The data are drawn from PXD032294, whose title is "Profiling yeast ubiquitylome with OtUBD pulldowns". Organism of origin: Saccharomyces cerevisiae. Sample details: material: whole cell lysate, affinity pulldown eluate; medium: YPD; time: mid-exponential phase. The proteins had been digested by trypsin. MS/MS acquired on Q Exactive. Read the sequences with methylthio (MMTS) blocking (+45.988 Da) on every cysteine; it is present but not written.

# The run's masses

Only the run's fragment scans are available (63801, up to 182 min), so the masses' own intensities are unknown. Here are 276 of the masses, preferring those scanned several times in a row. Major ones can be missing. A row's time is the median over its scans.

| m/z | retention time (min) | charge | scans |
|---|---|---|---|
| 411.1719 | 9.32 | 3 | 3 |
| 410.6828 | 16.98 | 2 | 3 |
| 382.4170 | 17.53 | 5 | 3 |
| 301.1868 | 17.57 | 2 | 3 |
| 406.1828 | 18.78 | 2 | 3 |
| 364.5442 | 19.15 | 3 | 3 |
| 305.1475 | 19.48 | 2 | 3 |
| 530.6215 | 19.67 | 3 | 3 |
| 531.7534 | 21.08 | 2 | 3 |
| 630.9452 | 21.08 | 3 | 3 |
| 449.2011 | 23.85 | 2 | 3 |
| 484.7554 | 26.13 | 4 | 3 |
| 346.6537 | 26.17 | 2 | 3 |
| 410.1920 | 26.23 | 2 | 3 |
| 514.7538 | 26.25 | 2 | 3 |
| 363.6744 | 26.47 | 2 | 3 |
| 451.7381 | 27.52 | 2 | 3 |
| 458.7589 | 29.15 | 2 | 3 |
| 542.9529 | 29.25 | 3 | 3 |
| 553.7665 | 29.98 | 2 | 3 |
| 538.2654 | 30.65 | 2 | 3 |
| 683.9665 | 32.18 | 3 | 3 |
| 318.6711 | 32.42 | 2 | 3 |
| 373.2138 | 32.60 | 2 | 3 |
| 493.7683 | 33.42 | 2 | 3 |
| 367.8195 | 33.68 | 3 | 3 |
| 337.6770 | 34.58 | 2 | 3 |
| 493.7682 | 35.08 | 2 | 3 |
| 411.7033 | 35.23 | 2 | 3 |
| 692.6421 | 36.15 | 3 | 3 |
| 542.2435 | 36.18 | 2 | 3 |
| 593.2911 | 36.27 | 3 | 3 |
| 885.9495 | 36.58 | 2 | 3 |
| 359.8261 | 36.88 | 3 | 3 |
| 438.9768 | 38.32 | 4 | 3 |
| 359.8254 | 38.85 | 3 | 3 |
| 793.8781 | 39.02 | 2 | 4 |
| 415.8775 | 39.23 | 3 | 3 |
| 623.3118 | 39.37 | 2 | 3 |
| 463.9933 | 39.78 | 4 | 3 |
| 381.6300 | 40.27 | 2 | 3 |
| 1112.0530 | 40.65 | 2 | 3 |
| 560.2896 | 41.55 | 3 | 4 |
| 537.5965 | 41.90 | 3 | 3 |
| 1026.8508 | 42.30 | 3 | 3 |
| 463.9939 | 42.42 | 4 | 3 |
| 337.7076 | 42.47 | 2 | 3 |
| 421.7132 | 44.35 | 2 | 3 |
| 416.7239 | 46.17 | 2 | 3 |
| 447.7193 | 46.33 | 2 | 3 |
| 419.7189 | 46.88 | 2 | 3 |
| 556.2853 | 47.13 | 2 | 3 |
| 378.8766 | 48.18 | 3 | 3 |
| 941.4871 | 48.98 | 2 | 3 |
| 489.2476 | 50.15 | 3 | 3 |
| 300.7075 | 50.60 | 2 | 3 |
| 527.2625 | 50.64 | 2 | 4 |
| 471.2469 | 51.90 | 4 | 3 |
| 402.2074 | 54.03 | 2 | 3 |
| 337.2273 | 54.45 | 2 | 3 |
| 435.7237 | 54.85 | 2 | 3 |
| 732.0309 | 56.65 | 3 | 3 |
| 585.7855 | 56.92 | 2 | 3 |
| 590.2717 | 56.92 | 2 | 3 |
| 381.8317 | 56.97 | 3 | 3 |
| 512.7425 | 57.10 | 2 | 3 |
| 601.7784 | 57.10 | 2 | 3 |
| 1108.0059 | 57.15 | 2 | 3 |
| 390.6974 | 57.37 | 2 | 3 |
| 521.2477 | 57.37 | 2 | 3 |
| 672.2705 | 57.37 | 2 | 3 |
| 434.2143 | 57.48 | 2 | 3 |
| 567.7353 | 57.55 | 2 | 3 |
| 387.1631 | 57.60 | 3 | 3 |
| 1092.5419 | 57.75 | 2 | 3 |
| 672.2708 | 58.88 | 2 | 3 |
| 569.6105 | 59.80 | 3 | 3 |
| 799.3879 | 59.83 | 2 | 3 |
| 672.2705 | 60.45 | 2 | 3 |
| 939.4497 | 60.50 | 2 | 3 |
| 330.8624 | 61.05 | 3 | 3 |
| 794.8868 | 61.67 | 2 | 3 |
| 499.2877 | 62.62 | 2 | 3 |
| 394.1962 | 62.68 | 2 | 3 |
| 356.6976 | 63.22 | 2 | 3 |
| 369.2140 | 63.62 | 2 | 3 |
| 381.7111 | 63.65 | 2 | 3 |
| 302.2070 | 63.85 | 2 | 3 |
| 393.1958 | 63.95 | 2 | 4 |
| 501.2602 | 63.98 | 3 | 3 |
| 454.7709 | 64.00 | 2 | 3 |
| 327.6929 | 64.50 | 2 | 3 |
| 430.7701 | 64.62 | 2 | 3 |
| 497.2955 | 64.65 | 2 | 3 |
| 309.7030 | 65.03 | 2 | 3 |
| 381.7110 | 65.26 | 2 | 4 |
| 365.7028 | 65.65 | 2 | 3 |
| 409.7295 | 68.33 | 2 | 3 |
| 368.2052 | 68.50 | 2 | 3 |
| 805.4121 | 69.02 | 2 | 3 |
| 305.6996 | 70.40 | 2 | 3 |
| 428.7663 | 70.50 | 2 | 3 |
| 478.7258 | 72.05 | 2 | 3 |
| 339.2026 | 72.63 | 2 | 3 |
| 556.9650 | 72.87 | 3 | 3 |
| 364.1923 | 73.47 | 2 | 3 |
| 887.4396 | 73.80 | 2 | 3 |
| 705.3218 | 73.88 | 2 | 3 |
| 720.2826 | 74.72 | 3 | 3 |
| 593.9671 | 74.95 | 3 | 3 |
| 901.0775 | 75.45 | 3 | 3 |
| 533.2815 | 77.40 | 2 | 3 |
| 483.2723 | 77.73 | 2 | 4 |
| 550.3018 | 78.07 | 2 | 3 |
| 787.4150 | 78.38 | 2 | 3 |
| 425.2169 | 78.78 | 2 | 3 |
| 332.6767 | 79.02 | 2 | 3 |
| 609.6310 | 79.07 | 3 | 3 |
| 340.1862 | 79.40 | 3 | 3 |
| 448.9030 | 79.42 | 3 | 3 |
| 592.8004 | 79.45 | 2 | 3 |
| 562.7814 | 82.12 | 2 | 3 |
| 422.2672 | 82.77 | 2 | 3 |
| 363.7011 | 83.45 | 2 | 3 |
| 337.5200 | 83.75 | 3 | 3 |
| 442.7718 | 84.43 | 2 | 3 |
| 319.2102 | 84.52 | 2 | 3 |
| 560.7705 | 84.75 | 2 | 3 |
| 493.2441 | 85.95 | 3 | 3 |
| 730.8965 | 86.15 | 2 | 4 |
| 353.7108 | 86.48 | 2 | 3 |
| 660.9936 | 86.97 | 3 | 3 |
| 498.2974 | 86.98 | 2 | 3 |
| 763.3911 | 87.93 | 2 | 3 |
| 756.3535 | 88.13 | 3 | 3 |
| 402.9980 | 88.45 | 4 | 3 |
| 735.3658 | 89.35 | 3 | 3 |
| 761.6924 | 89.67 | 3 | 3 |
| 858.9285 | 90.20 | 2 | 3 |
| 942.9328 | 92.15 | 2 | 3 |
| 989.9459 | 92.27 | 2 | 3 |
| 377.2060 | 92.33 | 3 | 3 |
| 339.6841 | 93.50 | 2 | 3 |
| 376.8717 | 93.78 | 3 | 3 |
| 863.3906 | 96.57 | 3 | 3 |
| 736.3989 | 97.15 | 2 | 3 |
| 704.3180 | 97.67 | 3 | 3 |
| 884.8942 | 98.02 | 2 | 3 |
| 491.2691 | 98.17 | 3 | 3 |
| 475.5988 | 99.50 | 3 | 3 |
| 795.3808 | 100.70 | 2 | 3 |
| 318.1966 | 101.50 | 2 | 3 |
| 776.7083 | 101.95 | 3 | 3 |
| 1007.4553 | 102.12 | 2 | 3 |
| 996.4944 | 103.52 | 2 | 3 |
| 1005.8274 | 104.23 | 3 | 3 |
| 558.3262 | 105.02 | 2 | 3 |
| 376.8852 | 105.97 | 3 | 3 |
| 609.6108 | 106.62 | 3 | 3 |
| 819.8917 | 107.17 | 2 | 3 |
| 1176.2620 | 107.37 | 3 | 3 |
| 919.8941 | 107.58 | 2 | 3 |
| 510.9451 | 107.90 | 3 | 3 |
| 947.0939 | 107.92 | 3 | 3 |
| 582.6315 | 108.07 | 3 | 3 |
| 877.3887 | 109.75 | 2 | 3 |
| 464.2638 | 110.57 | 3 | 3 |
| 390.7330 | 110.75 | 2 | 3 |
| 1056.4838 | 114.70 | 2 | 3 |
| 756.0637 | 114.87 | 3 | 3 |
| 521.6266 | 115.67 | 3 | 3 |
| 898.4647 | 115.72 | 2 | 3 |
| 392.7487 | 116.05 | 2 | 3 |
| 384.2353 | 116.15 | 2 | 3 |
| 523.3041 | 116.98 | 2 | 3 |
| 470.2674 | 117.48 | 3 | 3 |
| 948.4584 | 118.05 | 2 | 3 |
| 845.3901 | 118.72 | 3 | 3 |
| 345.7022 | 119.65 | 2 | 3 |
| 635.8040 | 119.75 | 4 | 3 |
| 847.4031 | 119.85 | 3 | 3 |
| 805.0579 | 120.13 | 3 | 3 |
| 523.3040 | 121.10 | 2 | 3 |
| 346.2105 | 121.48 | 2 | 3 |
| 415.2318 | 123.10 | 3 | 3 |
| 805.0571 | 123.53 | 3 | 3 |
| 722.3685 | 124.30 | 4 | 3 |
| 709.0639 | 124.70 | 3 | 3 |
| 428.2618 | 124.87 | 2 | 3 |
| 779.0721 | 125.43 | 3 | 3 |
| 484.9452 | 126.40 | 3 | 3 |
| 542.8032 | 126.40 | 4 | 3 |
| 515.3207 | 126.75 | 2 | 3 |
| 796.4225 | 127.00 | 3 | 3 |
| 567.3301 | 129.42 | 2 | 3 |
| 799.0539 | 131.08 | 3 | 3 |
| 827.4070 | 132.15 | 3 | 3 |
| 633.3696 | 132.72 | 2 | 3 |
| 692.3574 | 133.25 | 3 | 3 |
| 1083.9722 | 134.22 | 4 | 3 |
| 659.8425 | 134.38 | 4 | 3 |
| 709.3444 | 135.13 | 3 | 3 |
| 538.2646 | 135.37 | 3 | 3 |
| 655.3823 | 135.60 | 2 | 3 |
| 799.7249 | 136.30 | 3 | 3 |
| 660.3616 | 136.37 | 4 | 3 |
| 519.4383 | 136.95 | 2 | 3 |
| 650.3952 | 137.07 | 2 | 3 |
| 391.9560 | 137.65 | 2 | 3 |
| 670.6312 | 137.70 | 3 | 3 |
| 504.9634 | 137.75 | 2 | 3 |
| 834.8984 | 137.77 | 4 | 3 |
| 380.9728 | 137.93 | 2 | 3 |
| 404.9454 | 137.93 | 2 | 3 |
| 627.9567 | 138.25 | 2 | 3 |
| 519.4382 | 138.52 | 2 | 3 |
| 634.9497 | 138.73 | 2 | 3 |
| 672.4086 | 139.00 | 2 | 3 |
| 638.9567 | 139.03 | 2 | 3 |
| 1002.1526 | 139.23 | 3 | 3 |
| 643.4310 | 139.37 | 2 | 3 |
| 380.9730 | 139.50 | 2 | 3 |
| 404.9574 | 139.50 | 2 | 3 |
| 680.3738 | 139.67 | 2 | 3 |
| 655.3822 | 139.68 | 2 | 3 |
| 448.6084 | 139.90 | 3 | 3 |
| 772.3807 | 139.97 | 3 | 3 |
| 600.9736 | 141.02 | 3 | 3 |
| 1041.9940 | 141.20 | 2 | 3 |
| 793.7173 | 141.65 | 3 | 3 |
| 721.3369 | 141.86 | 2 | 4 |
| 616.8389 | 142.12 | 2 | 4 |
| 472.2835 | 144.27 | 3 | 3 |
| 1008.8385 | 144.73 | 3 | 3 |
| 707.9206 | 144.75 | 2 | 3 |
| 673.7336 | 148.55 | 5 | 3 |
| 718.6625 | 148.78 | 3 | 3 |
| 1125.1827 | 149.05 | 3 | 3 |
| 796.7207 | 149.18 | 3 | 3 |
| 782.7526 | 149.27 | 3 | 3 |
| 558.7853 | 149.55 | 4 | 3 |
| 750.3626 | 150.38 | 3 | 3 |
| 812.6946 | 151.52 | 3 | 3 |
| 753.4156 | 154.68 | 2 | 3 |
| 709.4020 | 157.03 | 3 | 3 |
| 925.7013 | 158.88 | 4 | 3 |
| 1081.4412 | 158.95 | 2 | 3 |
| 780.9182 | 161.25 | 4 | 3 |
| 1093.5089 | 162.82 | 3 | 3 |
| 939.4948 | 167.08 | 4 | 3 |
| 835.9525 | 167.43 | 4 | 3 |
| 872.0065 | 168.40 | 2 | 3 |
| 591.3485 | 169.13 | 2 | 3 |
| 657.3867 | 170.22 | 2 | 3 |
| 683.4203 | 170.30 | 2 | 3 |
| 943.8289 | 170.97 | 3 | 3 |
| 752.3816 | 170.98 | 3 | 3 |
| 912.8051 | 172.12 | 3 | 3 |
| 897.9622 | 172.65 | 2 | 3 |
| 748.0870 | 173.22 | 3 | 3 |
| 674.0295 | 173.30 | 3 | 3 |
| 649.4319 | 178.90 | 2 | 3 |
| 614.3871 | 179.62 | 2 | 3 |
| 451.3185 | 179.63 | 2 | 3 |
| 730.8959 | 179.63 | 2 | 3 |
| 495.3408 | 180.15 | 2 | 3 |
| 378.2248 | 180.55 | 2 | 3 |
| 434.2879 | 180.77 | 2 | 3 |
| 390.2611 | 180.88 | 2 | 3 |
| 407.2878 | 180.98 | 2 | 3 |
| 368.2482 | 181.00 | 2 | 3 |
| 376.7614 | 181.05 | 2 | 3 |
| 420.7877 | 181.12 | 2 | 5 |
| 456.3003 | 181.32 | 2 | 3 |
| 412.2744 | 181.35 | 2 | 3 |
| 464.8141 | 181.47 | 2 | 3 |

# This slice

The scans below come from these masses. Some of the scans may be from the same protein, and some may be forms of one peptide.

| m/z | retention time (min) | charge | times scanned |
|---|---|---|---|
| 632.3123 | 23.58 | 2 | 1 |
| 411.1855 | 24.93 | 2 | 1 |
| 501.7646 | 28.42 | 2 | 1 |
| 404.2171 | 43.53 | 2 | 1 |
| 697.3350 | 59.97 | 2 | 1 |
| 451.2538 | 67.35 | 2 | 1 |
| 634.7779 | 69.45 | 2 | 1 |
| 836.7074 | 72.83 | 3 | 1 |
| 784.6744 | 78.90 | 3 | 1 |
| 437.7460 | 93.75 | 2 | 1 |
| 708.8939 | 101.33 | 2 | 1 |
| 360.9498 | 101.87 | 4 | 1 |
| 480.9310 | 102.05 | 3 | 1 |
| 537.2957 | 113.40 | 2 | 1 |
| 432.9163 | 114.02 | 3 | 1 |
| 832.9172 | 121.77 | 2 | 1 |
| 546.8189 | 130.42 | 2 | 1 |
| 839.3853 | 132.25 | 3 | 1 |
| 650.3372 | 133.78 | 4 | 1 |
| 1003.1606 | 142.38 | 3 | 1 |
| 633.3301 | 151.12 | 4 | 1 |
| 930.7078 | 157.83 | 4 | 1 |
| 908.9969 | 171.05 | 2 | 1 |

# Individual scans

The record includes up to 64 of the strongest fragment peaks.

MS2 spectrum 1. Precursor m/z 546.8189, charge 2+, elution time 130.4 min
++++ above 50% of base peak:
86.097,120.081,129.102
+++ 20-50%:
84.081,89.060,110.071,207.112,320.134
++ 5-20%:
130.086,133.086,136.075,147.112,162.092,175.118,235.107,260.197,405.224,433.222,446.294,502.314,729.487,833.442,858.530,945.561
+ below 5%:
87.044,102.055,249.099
Candidate sequences:
- FSEGLLSVIK (confidence 0.99)
Source protein: Serine/threonine-protein kinase ENV7 (ENV7, Q12003)
Identified fragments: 84.081 imm. K-NH3; 86.097 imm. L/I; 102.055 imm. E; 120.081 imm. F; 129.102 y1-H2O; 130.086 y1-NH3; 147.112 y1; 207.112 a2; 235.107 b2; 260.197 y2; 446.294 y4; 729.487 y7; 833.442 b8; 858.530 y8; 945.561 y9

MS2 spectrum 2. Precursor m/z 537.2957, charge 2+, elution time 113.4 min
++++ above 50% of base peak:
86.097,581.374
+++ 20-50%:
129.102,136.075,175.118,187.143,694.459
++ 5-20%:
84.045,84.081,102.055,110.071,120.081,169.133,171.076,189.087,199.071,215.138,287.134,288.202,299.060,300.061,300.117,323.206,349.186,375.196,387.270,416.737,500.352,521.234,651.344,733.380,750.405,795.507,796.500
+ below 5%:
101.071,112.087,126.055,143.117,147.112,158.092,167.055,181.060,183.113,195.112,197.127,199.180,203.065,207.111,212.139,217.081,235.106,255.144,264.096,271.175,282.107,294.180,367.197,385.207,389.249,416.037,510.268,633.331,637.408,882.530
Candidate sequences: not identified

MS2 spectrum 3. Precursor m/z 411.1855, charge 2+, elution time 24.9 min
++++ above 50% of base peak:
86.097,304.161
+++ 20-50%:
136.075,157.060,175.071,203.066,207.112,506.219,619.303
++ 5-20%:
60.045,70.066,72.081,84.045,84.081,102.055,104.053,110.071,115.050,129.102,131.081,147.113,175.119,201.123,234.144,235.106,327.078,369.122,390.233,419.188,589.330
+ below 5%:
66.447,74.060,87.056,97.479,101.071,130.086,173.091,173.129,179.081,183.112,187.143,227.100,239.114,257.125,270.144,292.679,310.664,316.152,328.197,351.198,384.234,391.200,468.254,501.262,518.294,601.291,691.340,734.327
Candidate sequences:
- SDLSDER (confidence 0.99)
Source protein: GTP-binding protein YPT6 (YPT6, Q99260)
Identified fragments: 60.045 a1; 84.045 imm. E-H2O; 86.097 imm. L/I; 102.055 imm. E; 173.129 LS-CO internal; 175.071 a2; 175.119 y1; 183.112 LS-H2O internal; 201.123 LS internal; 203.066 b2; 304.161 y2; 316.152 b3; 419.188 y3; 506.219 y4; 601.291 y5-H2O; 619.303 y5; 734.327 y6

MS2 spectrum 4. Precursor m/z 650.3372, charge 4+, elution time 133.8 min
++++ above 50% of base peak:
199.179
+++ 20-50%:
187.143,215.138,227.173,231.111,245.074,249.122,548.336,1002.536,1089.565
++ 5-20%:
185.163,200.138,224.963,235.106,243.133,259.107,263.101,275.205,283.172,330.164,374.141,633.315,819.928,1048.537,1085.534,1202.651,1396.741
Candidate sequences:
- LLEFDENVELGHLSPDELSSVKK (confidence 0.90)
Source protein: Serine/threonine-protein kinase RIM11/MSD1 (RIM11, P38615)
Identified fragments: 199.179 a2; 215.138 LE-CO internal; 227.173 b2; 235.106 FD-CO internal; 243.133 LE internal; 245.074 DE internal; 263.101 FD internal; 275.205 y2; 330.164 ELS internal; 548.336 y5; 819.928 y15++; 1002.536 y9; 1089.565 y10; 1202.651 y11; 1396.741 y13

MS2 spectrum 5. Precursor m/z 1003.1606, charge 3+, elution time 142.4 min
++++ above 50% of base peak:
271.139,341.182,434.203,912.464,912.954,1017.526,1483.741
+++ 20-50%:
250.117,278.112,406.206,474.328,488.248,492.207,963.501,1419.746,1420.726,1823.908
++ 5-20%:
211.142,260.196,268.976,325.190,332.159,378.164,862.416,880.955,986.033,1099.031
Candidate sequences:
- GVNYVDYYPLPDKPYM(ox)ITASDDLTIK (confidence 0.90)
Source protein: Coatomer subunit beta' (SEC27, P41811)
Identified fragments: 211.142 PL internal; 250.117 NY-CO internal; 260.196 y2; 271.139 b3; 278.112 NY internal; 341.182 PDK internal; 378.164 YVD internal; 406.206 a4; 434.203 b4; 474.328 y4; 492.207 NYVD internal; 912.464 y16++; 963.501 y9; 1017.526 y18++; 1483.741 y13; 1823.908 y16

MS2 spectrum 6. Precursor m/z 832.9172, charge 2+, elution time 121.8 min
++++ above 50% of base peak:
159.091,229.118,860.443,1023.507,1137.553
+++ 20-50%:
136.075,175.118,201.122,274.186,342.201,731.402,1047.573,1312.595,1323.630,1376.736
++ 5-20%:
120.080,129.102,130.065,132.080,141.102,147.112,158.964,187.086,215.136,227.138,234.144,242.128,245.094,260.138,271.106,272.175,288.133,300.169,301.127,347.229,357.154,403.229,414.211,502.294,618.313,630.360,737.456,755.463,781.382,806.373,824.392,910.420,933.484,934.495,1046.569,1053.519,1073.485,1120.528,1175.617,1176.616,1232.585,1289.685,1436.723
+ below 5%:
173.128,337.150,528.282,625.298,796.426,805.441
Candidate sequences:
- VELWNYETQVEVR (confidence 0.50)
- VEIWNYETQVEVR (confidence 0.50)
Source protein: Coatomer subunit beta' (SEC27, P41811)
Identified fragments, taking the likeliest candidate: 136.075 imm. Y; 159.091 imm. W; 175.118 y1; 201.122 a2; 229.118 b2; 272.175 LW-CO internal; 274.186 y2; 300.169 LW internal; 301.127 WN internal; 342.201 b3; 403.229 y3; 414.211 LWN internal; 502.294 y4; 528.282 b4; 625.298 b5-NH3; 630.360 y5; 731.402 y6; 860.443 y7; 1023.507 y8; 1120.528 y9-NH3; 1137.553 y9; 1323.630 y10; 1436.723 y11
Looks chimeric with: SRPLNVEEEEEIYEYSNELR/3 at m/z 833.39, with 781.382 y6; 796.426 b7; 910.420 y7; 1073.485 y8; 1312.595 b11

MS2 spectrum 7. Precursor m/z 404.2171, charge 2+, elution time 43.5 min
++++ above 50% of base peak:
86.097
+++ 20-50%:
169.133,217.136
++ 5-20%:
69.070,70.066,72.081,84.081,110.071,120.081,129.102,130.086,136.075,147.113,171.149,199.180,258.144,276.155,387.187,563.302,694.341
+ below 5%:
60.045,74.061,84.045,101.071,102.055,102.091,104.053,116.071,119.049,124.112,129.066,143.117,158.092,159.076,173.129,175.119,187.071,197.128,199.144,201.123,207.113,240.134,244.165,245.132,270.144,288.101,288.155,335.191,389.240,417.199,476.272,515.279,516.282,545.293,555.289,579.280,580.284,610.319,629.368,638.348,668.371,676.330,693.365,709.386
Candidate sequences:
- IMSSIEK (confidence 0.99)
Source protein: External NADH-ubiquinone oxidoreductase 1, mitochondrial (NDE1, P40215)
Identified fragments: 60.045 imm. S; 84.045 imm. E-H2O; 84.081 imm. K-NH3; 86.097 imm. L/I; 102.055 imm. E; 104.053 imm. M; 129.102 y1-H2O; 130.086 y1-NH3; 147.113 y1; 173.129 SI-CO internal; 201.123 SI internal; 217.136 a2; 245.132 b2; 258.144 y2-H2O; 270.144 SSI-H2O internal; 276.155 y2; 288.155 SSI internal; 389.240 y3; 417.199 SSIE internal; 476.272 y4; 545.293 y5-H2O; 563.302 y5; 676.330 y6-H2O; 694.341 y6

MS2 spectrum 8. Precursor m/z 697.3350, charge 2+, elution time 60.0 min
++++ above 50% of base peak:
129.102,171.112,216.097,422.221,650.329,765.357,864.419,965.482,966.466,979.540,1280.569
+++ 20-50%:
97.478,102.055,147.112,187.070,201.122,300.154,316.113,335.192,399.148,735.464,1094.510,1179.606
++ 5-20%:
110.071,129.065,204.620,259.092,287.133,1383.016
Candidate sequences:
- IGEETVDEVSTSK (confidence 0.99)
Source protein: Putative alanyl-tRNA editing protein alaX (YNL040W, P53960)
Identified fragments: 102.055 imm. E; 129.102 y1-H2O; 147.112 y1; 171.112 b2; 187.070 GE internal; 201.122 TV internal; 259.092 EE internal; 300.154 b3; 316.113 GEE internal; 335.192 y3; 422.221 y4; 650.329 y6; 765.357 y7; 864.419 y8; 965.482 y9; 1094.510 y10; 1280.569 y12

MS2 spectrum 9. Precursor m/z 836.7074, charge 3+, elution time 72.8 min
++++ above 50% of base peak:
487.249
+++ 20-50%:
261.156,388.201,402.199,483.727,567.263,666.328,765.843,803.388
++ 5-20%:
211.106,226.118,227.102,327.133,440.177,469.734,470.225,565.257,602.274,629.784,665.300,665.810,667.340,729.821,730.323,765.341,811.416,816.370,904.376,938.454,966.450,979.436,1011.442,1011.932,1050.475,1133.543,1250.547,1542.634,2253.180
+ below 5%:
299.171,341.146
Candidate sequences:
- RSHGEVHYYEAEAYDVDPENK (confidence 0.99)
Source protein: External NADH-ubiquinone oxidoreductase 1, mitochondrial (NDE1, P40215)
Identified fragments: 227.102 PE internal; 261.156 y2; 327.133 YY internal; 341.146 PEN internal; 402.199 b7++; 470.225 y4-NH3; 483.727 b8++; 487.249 y4; 565.257 b9++; 567.263 b5; 602.274 y5; 629.784 b10++; 665.300 b11++; 666.328 b6; 729.821 b12++; 730.323 b12++ isotope; 765.341 b13++; 803.388 b7; 816.370 y7; 904.376 b15++; 938.454 a8; 966.450 b8; 979.436 y8; 1011.442 b17++; 1050.475 y9; 1250.547 y11; 1542.634 y13

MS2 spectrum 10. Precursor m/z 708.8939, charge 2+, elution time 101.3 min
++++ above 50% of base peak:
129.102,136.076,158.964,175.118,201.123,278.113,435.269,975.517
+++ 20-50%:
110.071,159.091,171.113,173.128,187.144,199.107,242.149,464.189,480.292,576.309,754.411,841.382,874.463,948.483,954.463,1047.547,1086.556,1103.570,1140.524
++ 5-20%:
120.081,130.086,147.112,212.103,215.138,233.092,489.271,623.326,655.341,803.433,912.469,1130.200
Candidate sequences:
- LSIQTANLSSLNR (confidence 0.99)
Source protein: Uncharacterized mitochondrial carrier YPR011C (YPR011C, Q12251)
Identified fragments: 173.128 a2; 175.118 y1; 201.123 b2; 489.271 y4; 576.309 y5; 803.433 y7; 874.463 y8; 975.517 y9; 1086.556 y10-NH3; 1103.570 y10

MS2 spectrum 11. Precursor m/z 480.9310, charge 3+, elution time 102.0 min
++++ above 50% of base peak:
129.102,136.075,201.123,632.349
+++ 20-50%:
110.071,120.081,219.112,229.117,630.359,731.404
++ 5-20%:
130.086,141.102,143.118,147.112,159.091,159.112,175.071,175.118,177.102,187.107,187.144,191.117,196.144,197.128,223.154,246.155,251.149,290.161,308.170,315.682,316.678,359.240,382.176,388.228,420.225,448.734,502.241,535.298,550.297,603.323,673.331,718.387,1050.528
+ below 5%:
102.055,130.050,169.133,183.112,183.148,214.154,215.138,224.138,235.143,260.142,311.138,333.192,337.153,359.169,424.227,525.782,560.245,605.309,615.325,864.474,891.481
Candidate sequences:
- GLHLEMKPFNVR (confidence 0.99)
Source protein: NADPH-dependent 1-acyldihydroxyacetone phosphate reductase (AYR1, P40471)
Identified fragments: 102.055 imm. E; 110.071 imm. H; 120.081 imm. F; 143.118 a2; 175.118 y1; 290.161 b3-H2O; 308.170 b3; 316.678 y5++; 359.169 PFN internal; 388.228 y3; 424.227 y10+++; 535.298 y4; 550.297 b5; 615.325 y5-NH3; 632.349 y5; 891.481 y7

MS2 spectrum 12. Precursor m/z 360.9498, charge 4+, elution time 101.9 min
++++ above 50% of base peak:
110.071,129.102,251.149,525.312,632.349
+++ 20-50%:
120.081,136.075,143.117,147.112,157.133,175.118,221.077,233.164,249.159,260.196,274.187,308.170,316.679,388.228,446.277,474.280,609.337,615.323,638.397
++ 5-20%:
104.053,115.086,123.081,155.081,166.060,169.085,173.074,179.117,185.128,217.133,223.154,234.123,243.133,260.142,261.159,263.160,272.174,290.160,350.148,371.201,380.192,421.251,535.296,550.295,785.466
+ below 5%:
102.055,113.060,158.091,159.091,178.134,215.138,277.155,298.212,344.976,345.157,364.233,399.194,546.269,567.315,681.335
Same neutral mass as scan 11, in a different charge state and at about the same time. Shared peaks include that scan's b3, b5, y1, y3, y4, y5 and y5++.
Candidate sequences:
- GLHLEMKPFNVR (confidence 0.99)
Source protein: NADPH-dependent 1-acyldihydroxyacetone phosphate reductase (AYR1, P40471)
Identified fragments: 102.055 imm. E; 104.053 imm. M; 110.071 imm. H; 120.081 imm. F; 143.117 a2; 158.091 y1-NH3; 175.118 y1; 274.187 y2; 290.160 b3-H2O; 308.170 b3; 316.679 y5++; 364.233 LHL internal; 371.201 y3-NH3; 380.192 HLE internal; 388.228 y3; 421.251 b4; 535.296 y4; 550.295 b5; 567.315 y9++; 615.323 y5-NH3; 632.349 y5; 681.335 b6

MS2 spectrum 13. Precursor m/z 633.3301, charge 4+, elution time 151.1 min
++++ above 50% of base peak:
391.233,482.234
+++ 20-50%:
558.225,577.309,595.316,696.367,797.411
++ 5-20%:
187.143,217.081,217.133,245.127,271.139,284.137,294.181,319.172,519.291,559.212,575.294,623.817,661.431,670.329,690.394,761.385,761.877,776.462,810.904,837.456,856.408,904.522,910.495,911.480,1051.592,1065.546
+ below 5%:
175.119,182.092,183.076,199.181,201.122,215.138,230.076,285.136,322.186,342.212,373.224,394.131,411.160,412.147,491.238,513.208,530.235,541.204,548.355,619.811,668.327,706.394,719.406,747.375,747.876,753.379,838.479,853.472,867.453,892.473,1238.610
Candidate sequences:
- VK(glut)GIDFHPTEPWVLTTLYSGR (confidence 0.65)
Source protein: Coatomer subunit beta' (SEC27, P41811), if the peptide is right
Identified fragments: 175.119 y1; 319.172 y3; 482.234 y4; 577.309 y5-H2O; 595.316 y5; 619.811 b10++; 668.327 b11++; 696.367 y6; 753.379 y13-NH3++; 761.385 b12++; 797.411 y7; 810.904 b13++; 867.453 b14++; 892.473 y8-H2O; 910.495 y8; 1238.610 b10

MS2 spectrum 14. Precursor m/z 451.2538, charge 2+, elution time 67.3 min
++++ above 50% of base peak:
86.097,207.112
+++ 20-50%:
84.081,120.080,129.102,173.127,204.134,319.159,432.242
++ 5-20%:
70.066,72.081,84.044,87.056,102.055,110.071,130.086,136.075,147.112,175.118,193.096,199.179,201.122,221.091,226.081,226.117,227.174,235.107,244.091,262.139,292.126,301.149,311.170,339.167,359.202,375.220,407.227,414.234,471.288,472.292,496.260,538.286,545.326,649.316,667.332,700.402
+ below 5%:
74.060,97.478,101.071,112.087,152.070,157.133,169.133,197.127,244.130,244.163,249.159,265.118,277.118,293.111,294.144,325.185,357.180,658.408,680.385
Candidate sequences:
- ENLILN(deam)GK (confidence 0.99)
Source protein: Coatomer subunit beta' (SEC27, P41811)
Identified fragments: 84.044 imm. E-H2O; 84.081 imm. K-NH3; 86.097 imm. L/I; 87.056 imm. N; 102.055 a1; 129.102 y1-H2O; 130.086 y1-NH3; 147.112 y1; 204.134 y2; 226.081 b2-H2O; 244.091 b2; 301.149 y3-H2O; 319.159 y3; 339.167 b3-H2O; 414.234 y4-H2O; 432.242 y4; 545.326 y5; 658.408 y6

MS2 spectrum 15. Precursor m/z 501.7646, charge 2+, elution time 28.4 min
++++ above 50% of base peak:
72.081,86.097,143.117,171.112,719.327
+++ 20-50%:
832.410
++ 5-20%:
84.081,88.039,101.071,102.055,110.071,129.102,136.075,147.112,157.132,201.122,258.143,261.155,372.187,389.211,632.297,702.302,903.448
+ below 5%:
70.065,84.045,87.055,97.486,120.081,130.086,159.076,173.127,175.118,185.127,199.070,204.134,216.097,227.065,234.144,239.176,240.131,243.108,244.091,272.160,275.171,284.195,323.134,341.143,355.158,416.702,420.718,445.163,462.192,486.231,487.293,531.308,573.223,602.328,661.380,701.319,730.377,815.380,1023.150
Candidate sequences:
- VAISENNQK (confidence 0.99)
Source protein: Copper transport protein CTR1 (CTR1, P49573)
Identified fragments: 72.081 imm. V; 84.045 imm. E-H2O; 84.081 imm. K-NH3; 86.097 imm. L/I; 87.055 imm. N; 101.071 imm. Q; 102.055 imm. E; 129.102 y1-H2O; 130.086 y1-NH3; 143.117 a2; 147.112 y1; 157.132 AI-CO internal; 171.112 b2; 173.127 IS-CO internal; 185.127 AI internal; 201.122 IS internal; 216.097 EN-CO internal; 243.108 NQ internal; 244.091 EN internal; 258.143 y2-NH3; 272.160 AIS internal; 275.171 y2; 284.195 b3; 372.187 y3-NH3; 389.211 y3; 445.163 SENN internal; 486.231 y4-NH3; 632.297 y5; 701.319 y6-H2O; 702.302 y6-NH3; 719.327 y6; 815.380 y7-NH3; 832.410 y7; 903.448 y8

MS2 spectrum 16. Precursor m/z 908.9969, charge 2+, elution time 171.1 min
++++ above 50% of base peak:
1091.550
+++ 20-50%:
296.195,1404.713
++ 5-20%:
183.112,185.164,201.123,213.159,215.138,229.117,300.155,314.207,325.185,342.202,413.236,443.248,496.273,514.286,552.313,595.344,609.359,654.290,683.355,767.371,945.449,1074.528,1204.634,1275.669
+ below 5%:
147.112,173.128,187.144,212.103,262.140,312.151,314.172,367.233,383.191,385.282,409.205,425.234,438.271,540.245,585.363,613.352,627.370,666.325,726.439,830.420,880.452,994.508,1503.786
Candidate sequences:
- VTLVEALPNILNMFDK (confidence 0.99)
Source protein: External NADH-ubiquinone oxidoreductase 1, mitochondrial (NDE1, P40215)
Identified fragments: 147.112 y1; 173.128 a2; 183.112 b2-H2O; 185.164 LV-CO internal; 187.144 TL-CO internal; 201.123 b2; 212.103 PN internal; 213.159 LV internal; 215.138 TL internal; 229.117 VE internal; 262.140 y2; 296.195 b3-H2O; 300.155 VEA internal; 314.172 EAL internal; 314.207 b3; 325.185 LPN internal; 342.202 LVE internal; 409.205 y3; 413.236 LVEA internal; 438.271 LPNI internal; 443.248 TLVE internal; 540.245 y4; 552.313 PNILN internal; 595.344 b6-H2O; 613.352 b6; 654.290 y5; 683.355 PNILNM internal; 726.439 b7; 767.371 y6; 880.452 y7; 994.508 y8; 1074.528 y9-NH3; 1091.550 y9; 1204.634 y10; 1275.669 y11; 1404.713 y12; 1503.786 y13

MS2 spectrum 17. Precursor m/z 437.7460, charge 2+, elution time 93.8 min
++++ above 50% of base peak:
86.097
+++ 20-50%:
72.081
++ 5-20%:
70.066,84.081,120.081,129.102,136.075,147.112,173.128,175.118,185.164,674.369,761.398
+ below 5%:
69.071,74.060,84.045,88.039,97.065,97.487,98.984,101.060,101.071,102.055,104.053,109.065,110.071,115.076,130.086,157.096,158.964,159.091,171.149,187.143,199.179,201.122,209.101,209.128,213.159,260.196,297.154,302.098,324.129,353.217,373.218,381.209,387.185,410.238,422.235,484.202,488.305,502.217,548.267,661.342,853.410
Candidate sequences:
- LSADDLLK (confidence 0.99)
Source protein: Serine/threonine-protein kinase KIC1 (KIC1, P38692)
Identified fragments: 84.081 imm. K-NH3; 86.097 imm. L/I; 88.039 imm. D; 129.102 y1-H2O; 130.086 y1-NH3; 147.112 y1; 173.128 a2; 201.122 b2; 260.196 y2; 302.098 ADD internal; 381.209 y7++; 387.185 b4; 484.202 b5-H2O; 488.305 y4; 502.217 b5; 674.369 y6; 761.398 y7

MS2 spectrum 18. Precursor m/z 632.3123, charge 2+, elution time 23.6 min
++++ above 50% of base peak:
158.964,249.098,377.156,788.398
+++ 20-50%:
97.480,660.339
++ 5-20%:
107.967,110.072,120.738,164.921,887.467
Candidate sequences:
- (pyro)-QHQVQTQQQR (confidence 0.90)
Source protein: Autophagy-related protein 13 (ATG13, Q06628)
Identified fragments: 110.072 imm. H; 249.098 b2; 377.156 b3; 660.339 y5; 788.398 y6; 887.467 y7

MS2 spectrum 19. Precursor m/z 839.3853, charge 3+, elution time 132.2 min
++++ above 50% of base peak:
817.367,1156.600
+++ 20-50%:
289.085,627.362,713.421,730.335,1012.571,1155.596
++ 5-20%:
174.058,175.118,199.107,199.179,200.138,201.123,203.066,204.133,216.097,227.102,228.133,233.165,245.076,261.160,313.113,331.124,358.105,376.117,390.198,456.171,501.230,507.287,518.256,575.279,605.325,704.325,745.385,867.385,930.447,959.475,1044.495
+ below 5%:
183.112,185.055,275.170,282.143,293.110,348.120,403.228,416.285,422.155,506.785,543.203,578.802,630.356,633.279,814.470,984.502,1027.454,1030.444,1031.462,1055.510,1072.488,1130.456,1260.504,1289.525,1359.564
Candidate sequences:
- FLEGQEYYEEALNISPDQDQK (confidence 0.99)
Source protein: Coatomer subunit beta' (SEC27, P41811)
Identified fragments: 233.165 a2; 261.160 b2; 275.170 y2; 390.198 b3; 422.155 YEE internal; 456.171 EYY internal; 501.230 y4-NH3; 518.256 y4; 575.279 b5; 633.279 y5; 704.325 b6; 730.335 y6; 817.367 y7; 867.385 b7; 930.447 y8; 1027.454 y9-NH3; 1030.444 b8; 1044.495 y9; 1359.564 b11

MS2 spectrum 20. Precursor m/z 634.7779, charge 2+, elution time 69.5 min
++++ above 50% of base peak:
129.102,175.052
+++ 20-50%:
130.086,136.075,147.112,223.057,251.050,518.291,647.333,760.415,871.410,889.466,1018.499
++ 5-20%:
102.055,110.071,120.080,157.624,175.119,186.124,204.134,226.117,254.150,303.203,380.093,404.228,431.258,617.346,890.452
Candidate sequences:
- TCEELESQGVK (confidence 0.99)
Source protein: Glyoxalase I (GLO1, P50107)
Identified fragments: 102.055 imm. E; 129.102 y1-H2O; 130.086 y1-NH3; 147.112 y1; 223.057 a2; 251.050 b2; 303.203 y3; 380.093 b3; 431.258 y4; 518.291 y5; 647.333 y6; 760.415 y7; 889.466 y8; 1018.499 y9

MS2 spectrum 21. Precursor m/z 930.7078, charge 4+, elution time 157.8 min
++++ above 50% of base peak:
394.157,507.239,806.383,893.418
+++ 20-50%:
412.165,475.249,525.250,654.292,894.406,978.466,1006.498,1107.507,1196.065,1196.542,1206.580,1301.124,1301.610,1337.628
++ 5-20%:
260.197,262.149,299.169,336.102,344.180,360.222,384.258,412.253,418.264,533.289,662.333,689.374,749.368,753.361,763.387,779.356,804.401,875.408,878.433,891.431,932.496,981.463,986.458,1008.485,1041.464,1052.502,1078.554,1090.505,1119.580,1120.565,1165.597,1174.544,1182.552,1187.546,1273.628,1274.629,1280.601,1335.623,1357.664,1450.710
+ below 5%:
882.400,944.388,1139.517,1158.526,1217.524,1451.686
Candidate sequences:
- SCVATLEGHM(ox)SNVSFAVFHPTLPIIISGSEDGTLK (confidence 0.90)
Source protein: Coatomer subunit beta' (SEC27, P41811)
Identified fragments: 260.197 y2; 336.102 b3; 344.180 TLE internal; 418.264 y4; 533.289 y5; 662.333 y6; 749.368 y7; 806.383 y8; 875.408 y9-H2O; 893.418 y9; 944.388 b9; 1006.498 y10; 1119.580 y11; 1139.517 b21++; 1187.546 b22-NH3++; 1196.065 b22++; 1301.124 b24++; 1357.664 b25++

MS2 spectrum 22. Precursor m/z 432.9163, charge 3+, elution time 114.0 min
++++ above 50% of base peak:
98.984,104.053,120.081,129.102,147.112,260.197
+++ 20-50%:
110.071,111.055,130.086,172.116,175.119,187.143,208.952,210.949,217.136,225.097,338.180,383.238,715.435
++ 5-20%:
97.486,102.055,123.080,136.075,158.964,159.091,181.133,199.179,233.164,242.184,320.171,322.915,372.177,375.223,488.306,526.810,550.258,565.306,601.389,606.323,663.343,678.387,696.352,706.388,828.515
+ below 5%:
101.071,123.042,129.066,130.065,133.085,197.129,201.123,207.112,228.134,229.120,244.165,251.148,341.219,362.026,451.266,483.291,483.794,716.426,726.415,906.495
Candidate sequences:
- MLSHINIIDLK (confidence 0.99)
Source protein: Serine/threonine-protein kinase RIM11/MSD1 (RIM11, P38615)
Identified fragments: 104.053 imm. M; 110.071 imm. H; 129.102 y1-H2O; 130.086 y1-NH3; 147.112 y1; 217.136 a2; 242.184 y2-H2O; 260.197 y2; 320.171 LSH-H2O internal; 338.180 LSH internal; 341.219 INI internal; 375.223 y3; 451.266 LSHI internal; 483.291 y8++; 483.794 y8++ isotope; 488.306 y4; 526.810 y9++; 601.389 y5; 696.352 b6; 715.435 y6; 828.515 y7

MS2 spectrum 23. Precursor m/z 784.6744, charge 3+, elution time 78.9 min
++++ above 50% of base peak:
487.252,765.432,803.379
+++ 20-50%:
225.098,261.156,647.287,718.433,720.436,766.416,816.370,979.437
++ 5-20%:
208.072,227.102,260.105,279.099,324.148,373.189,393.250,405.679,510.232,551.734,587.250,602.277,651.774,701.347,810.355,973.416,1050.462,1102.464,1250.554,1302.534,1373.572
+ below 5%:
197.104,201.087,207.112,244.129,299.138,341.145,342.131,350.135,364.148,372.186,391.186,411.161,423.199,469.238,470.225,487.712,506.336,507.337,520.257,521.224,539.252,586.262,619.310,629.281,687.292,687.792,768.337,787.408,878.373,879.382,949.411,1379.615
Against scan 9, this peptide measures about 156.10 Da lighter. Shared peaks include that scan's y2, y4, y5, y7, y8, y9 and y11. Shifted by that mass, divided by the ion's charge: scan 9's b5 to 411.161 (b4 here), b6 to 510.232 (b5 here), b7 to 647.287 (b6 here), b7++ to 324.148 (b6++ here), b8 to 810.355 (b7 here).
Candidate sequences:
- SHGEVHYYEAEAYDVDPENK (confidence 0.99)
Source protein: External NADH-ubiquinone oxidoreductase 1, mitochondrial (NDE1, P40215)
Identified fragments: 197.104 a2; 201.087 EA internal; 225.098 b2; 227.102 PE internal; 244.129 y4++; 261.156 y2; 279.099 YD internal; 324.148 b6++; 341.145 PEN internal; 342.131 DPE internal; 350.135 AYD internal; 364.148 YEA internal; 372.186 y3-H2O; 405.679 b7++; 411.161 b4; 423.199 HGEV internal; 469.238 y4-H2O; 470.225 y4-NH3; 487.252 y4; 510.232 b5; 551.734 b9++; 587.250 b10++; 602.277 y5; 629.281 b6-H2O; 647.287 b6; 651.774 b11++; 687.292 b12++; 687.792 b12++ isotope; 701.347 y6; 810.355 b7; 816.370 y7; 973.416 b8; 979.437 y8; 1050.462 y9; 1102.464 b9; 1250.554 y11; 1302.534 b11; 1373.572 b12; 1379.615 y12

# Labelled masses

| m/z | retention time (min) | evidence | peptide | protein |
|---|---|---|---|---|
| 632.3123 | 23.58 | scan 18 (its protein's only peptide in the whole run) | (pyro)-QHQVQTQQQR | ATG13 (rests on one peptide) |
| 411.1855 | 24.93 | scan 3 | SDLSDER | YPT6 |
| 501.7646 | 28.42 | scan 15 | VAISENNQK | CTR1 |
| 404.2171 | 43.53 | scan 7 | IMSSIEK | NDE1 |
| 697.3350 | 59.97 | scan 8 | IGEETVDEVSTSK | YNL040W |
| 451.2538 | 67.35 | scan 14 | ENLILN(deam)GK | SEC27 |
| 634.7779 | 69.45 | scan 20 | TCEELESQGVK | GLO1 |
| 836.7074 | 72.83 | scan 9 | RSHGEVHYYEAEAYDVDPENK | NDE1 |
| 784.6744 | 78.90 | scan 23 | SHGEVHYYEAEAYDVDPENK | NDE1 |
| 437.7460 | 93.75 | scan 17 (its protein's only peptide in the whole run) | LSADDLLK | KIC1 (rests on one peptide) |
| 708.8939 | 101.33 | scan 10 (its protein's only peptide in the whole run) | LSIQTANLSSLNR | YPR011C (rests on one peptide) |
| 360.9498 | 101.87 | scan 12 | GLHLEMKPFNVR | AYR1 |
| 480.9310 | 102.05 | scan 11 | GLHLEMKPFNVR | AYR1 |
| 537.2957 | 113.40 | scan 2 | unknown | - |
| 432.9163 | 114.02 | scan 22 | MLSHINIIDLK | RIM11 |
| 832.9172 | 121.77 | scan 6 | VELWNYETQVEVR (I or L uncertain) | SEC27 |
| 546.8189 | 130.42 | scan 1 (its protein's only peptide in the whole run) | FSEGLLSVIK | ENV7 (rests on one peptide) |
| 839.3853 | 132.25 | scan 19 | FLEGQEYYEEALNISPDQDQK | SEC27 |
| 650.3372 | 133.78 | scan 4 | LLEFDENVELGHLSPDELSSVKK | RIM11 |
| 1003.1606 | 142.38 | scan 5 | GVNYVDYYPLPDKPYM(ox)ITASDDLTIK | SEC27 |
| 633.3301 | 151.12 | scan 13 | VK(glut)GIDFHPTEPWVLTTLYSGR (uncertain) | SEC27, if the peptide is right |
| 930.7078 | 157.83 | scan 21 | SCVATLEGHM(ox)SNVSFAVFHPTLPIIISGSEDGTLK | SEC27 |
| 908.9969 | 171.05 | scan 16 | VTLVEALPNILNMFDK | NDE1 |

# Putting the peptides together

- Scans 4 and 22: 2 peptides of Serine/threonine-protein kinase RIM11/MSD1 (RIM11, P38615). These scans cover residues 86-96 and 341-363 of its 370 residues.
- Scans 5, 6, 14, 19 and 21: 5 peptides of Coatomer subunit beta' (SEC27, P41811). These scans cover residues 37-49, 186-211, 219-253, 638-658 and 791-798 of its 889 residues. Scan 13 may belong here too.
- Scans 7, 9, 16 and 23: 4 peptides of External NADH-ubiquinone oxidoreductase 1, mitochondrial (NDE1, P40215). These scans cover residues 176-196, 254-260 and 314-329 of its 560 residues.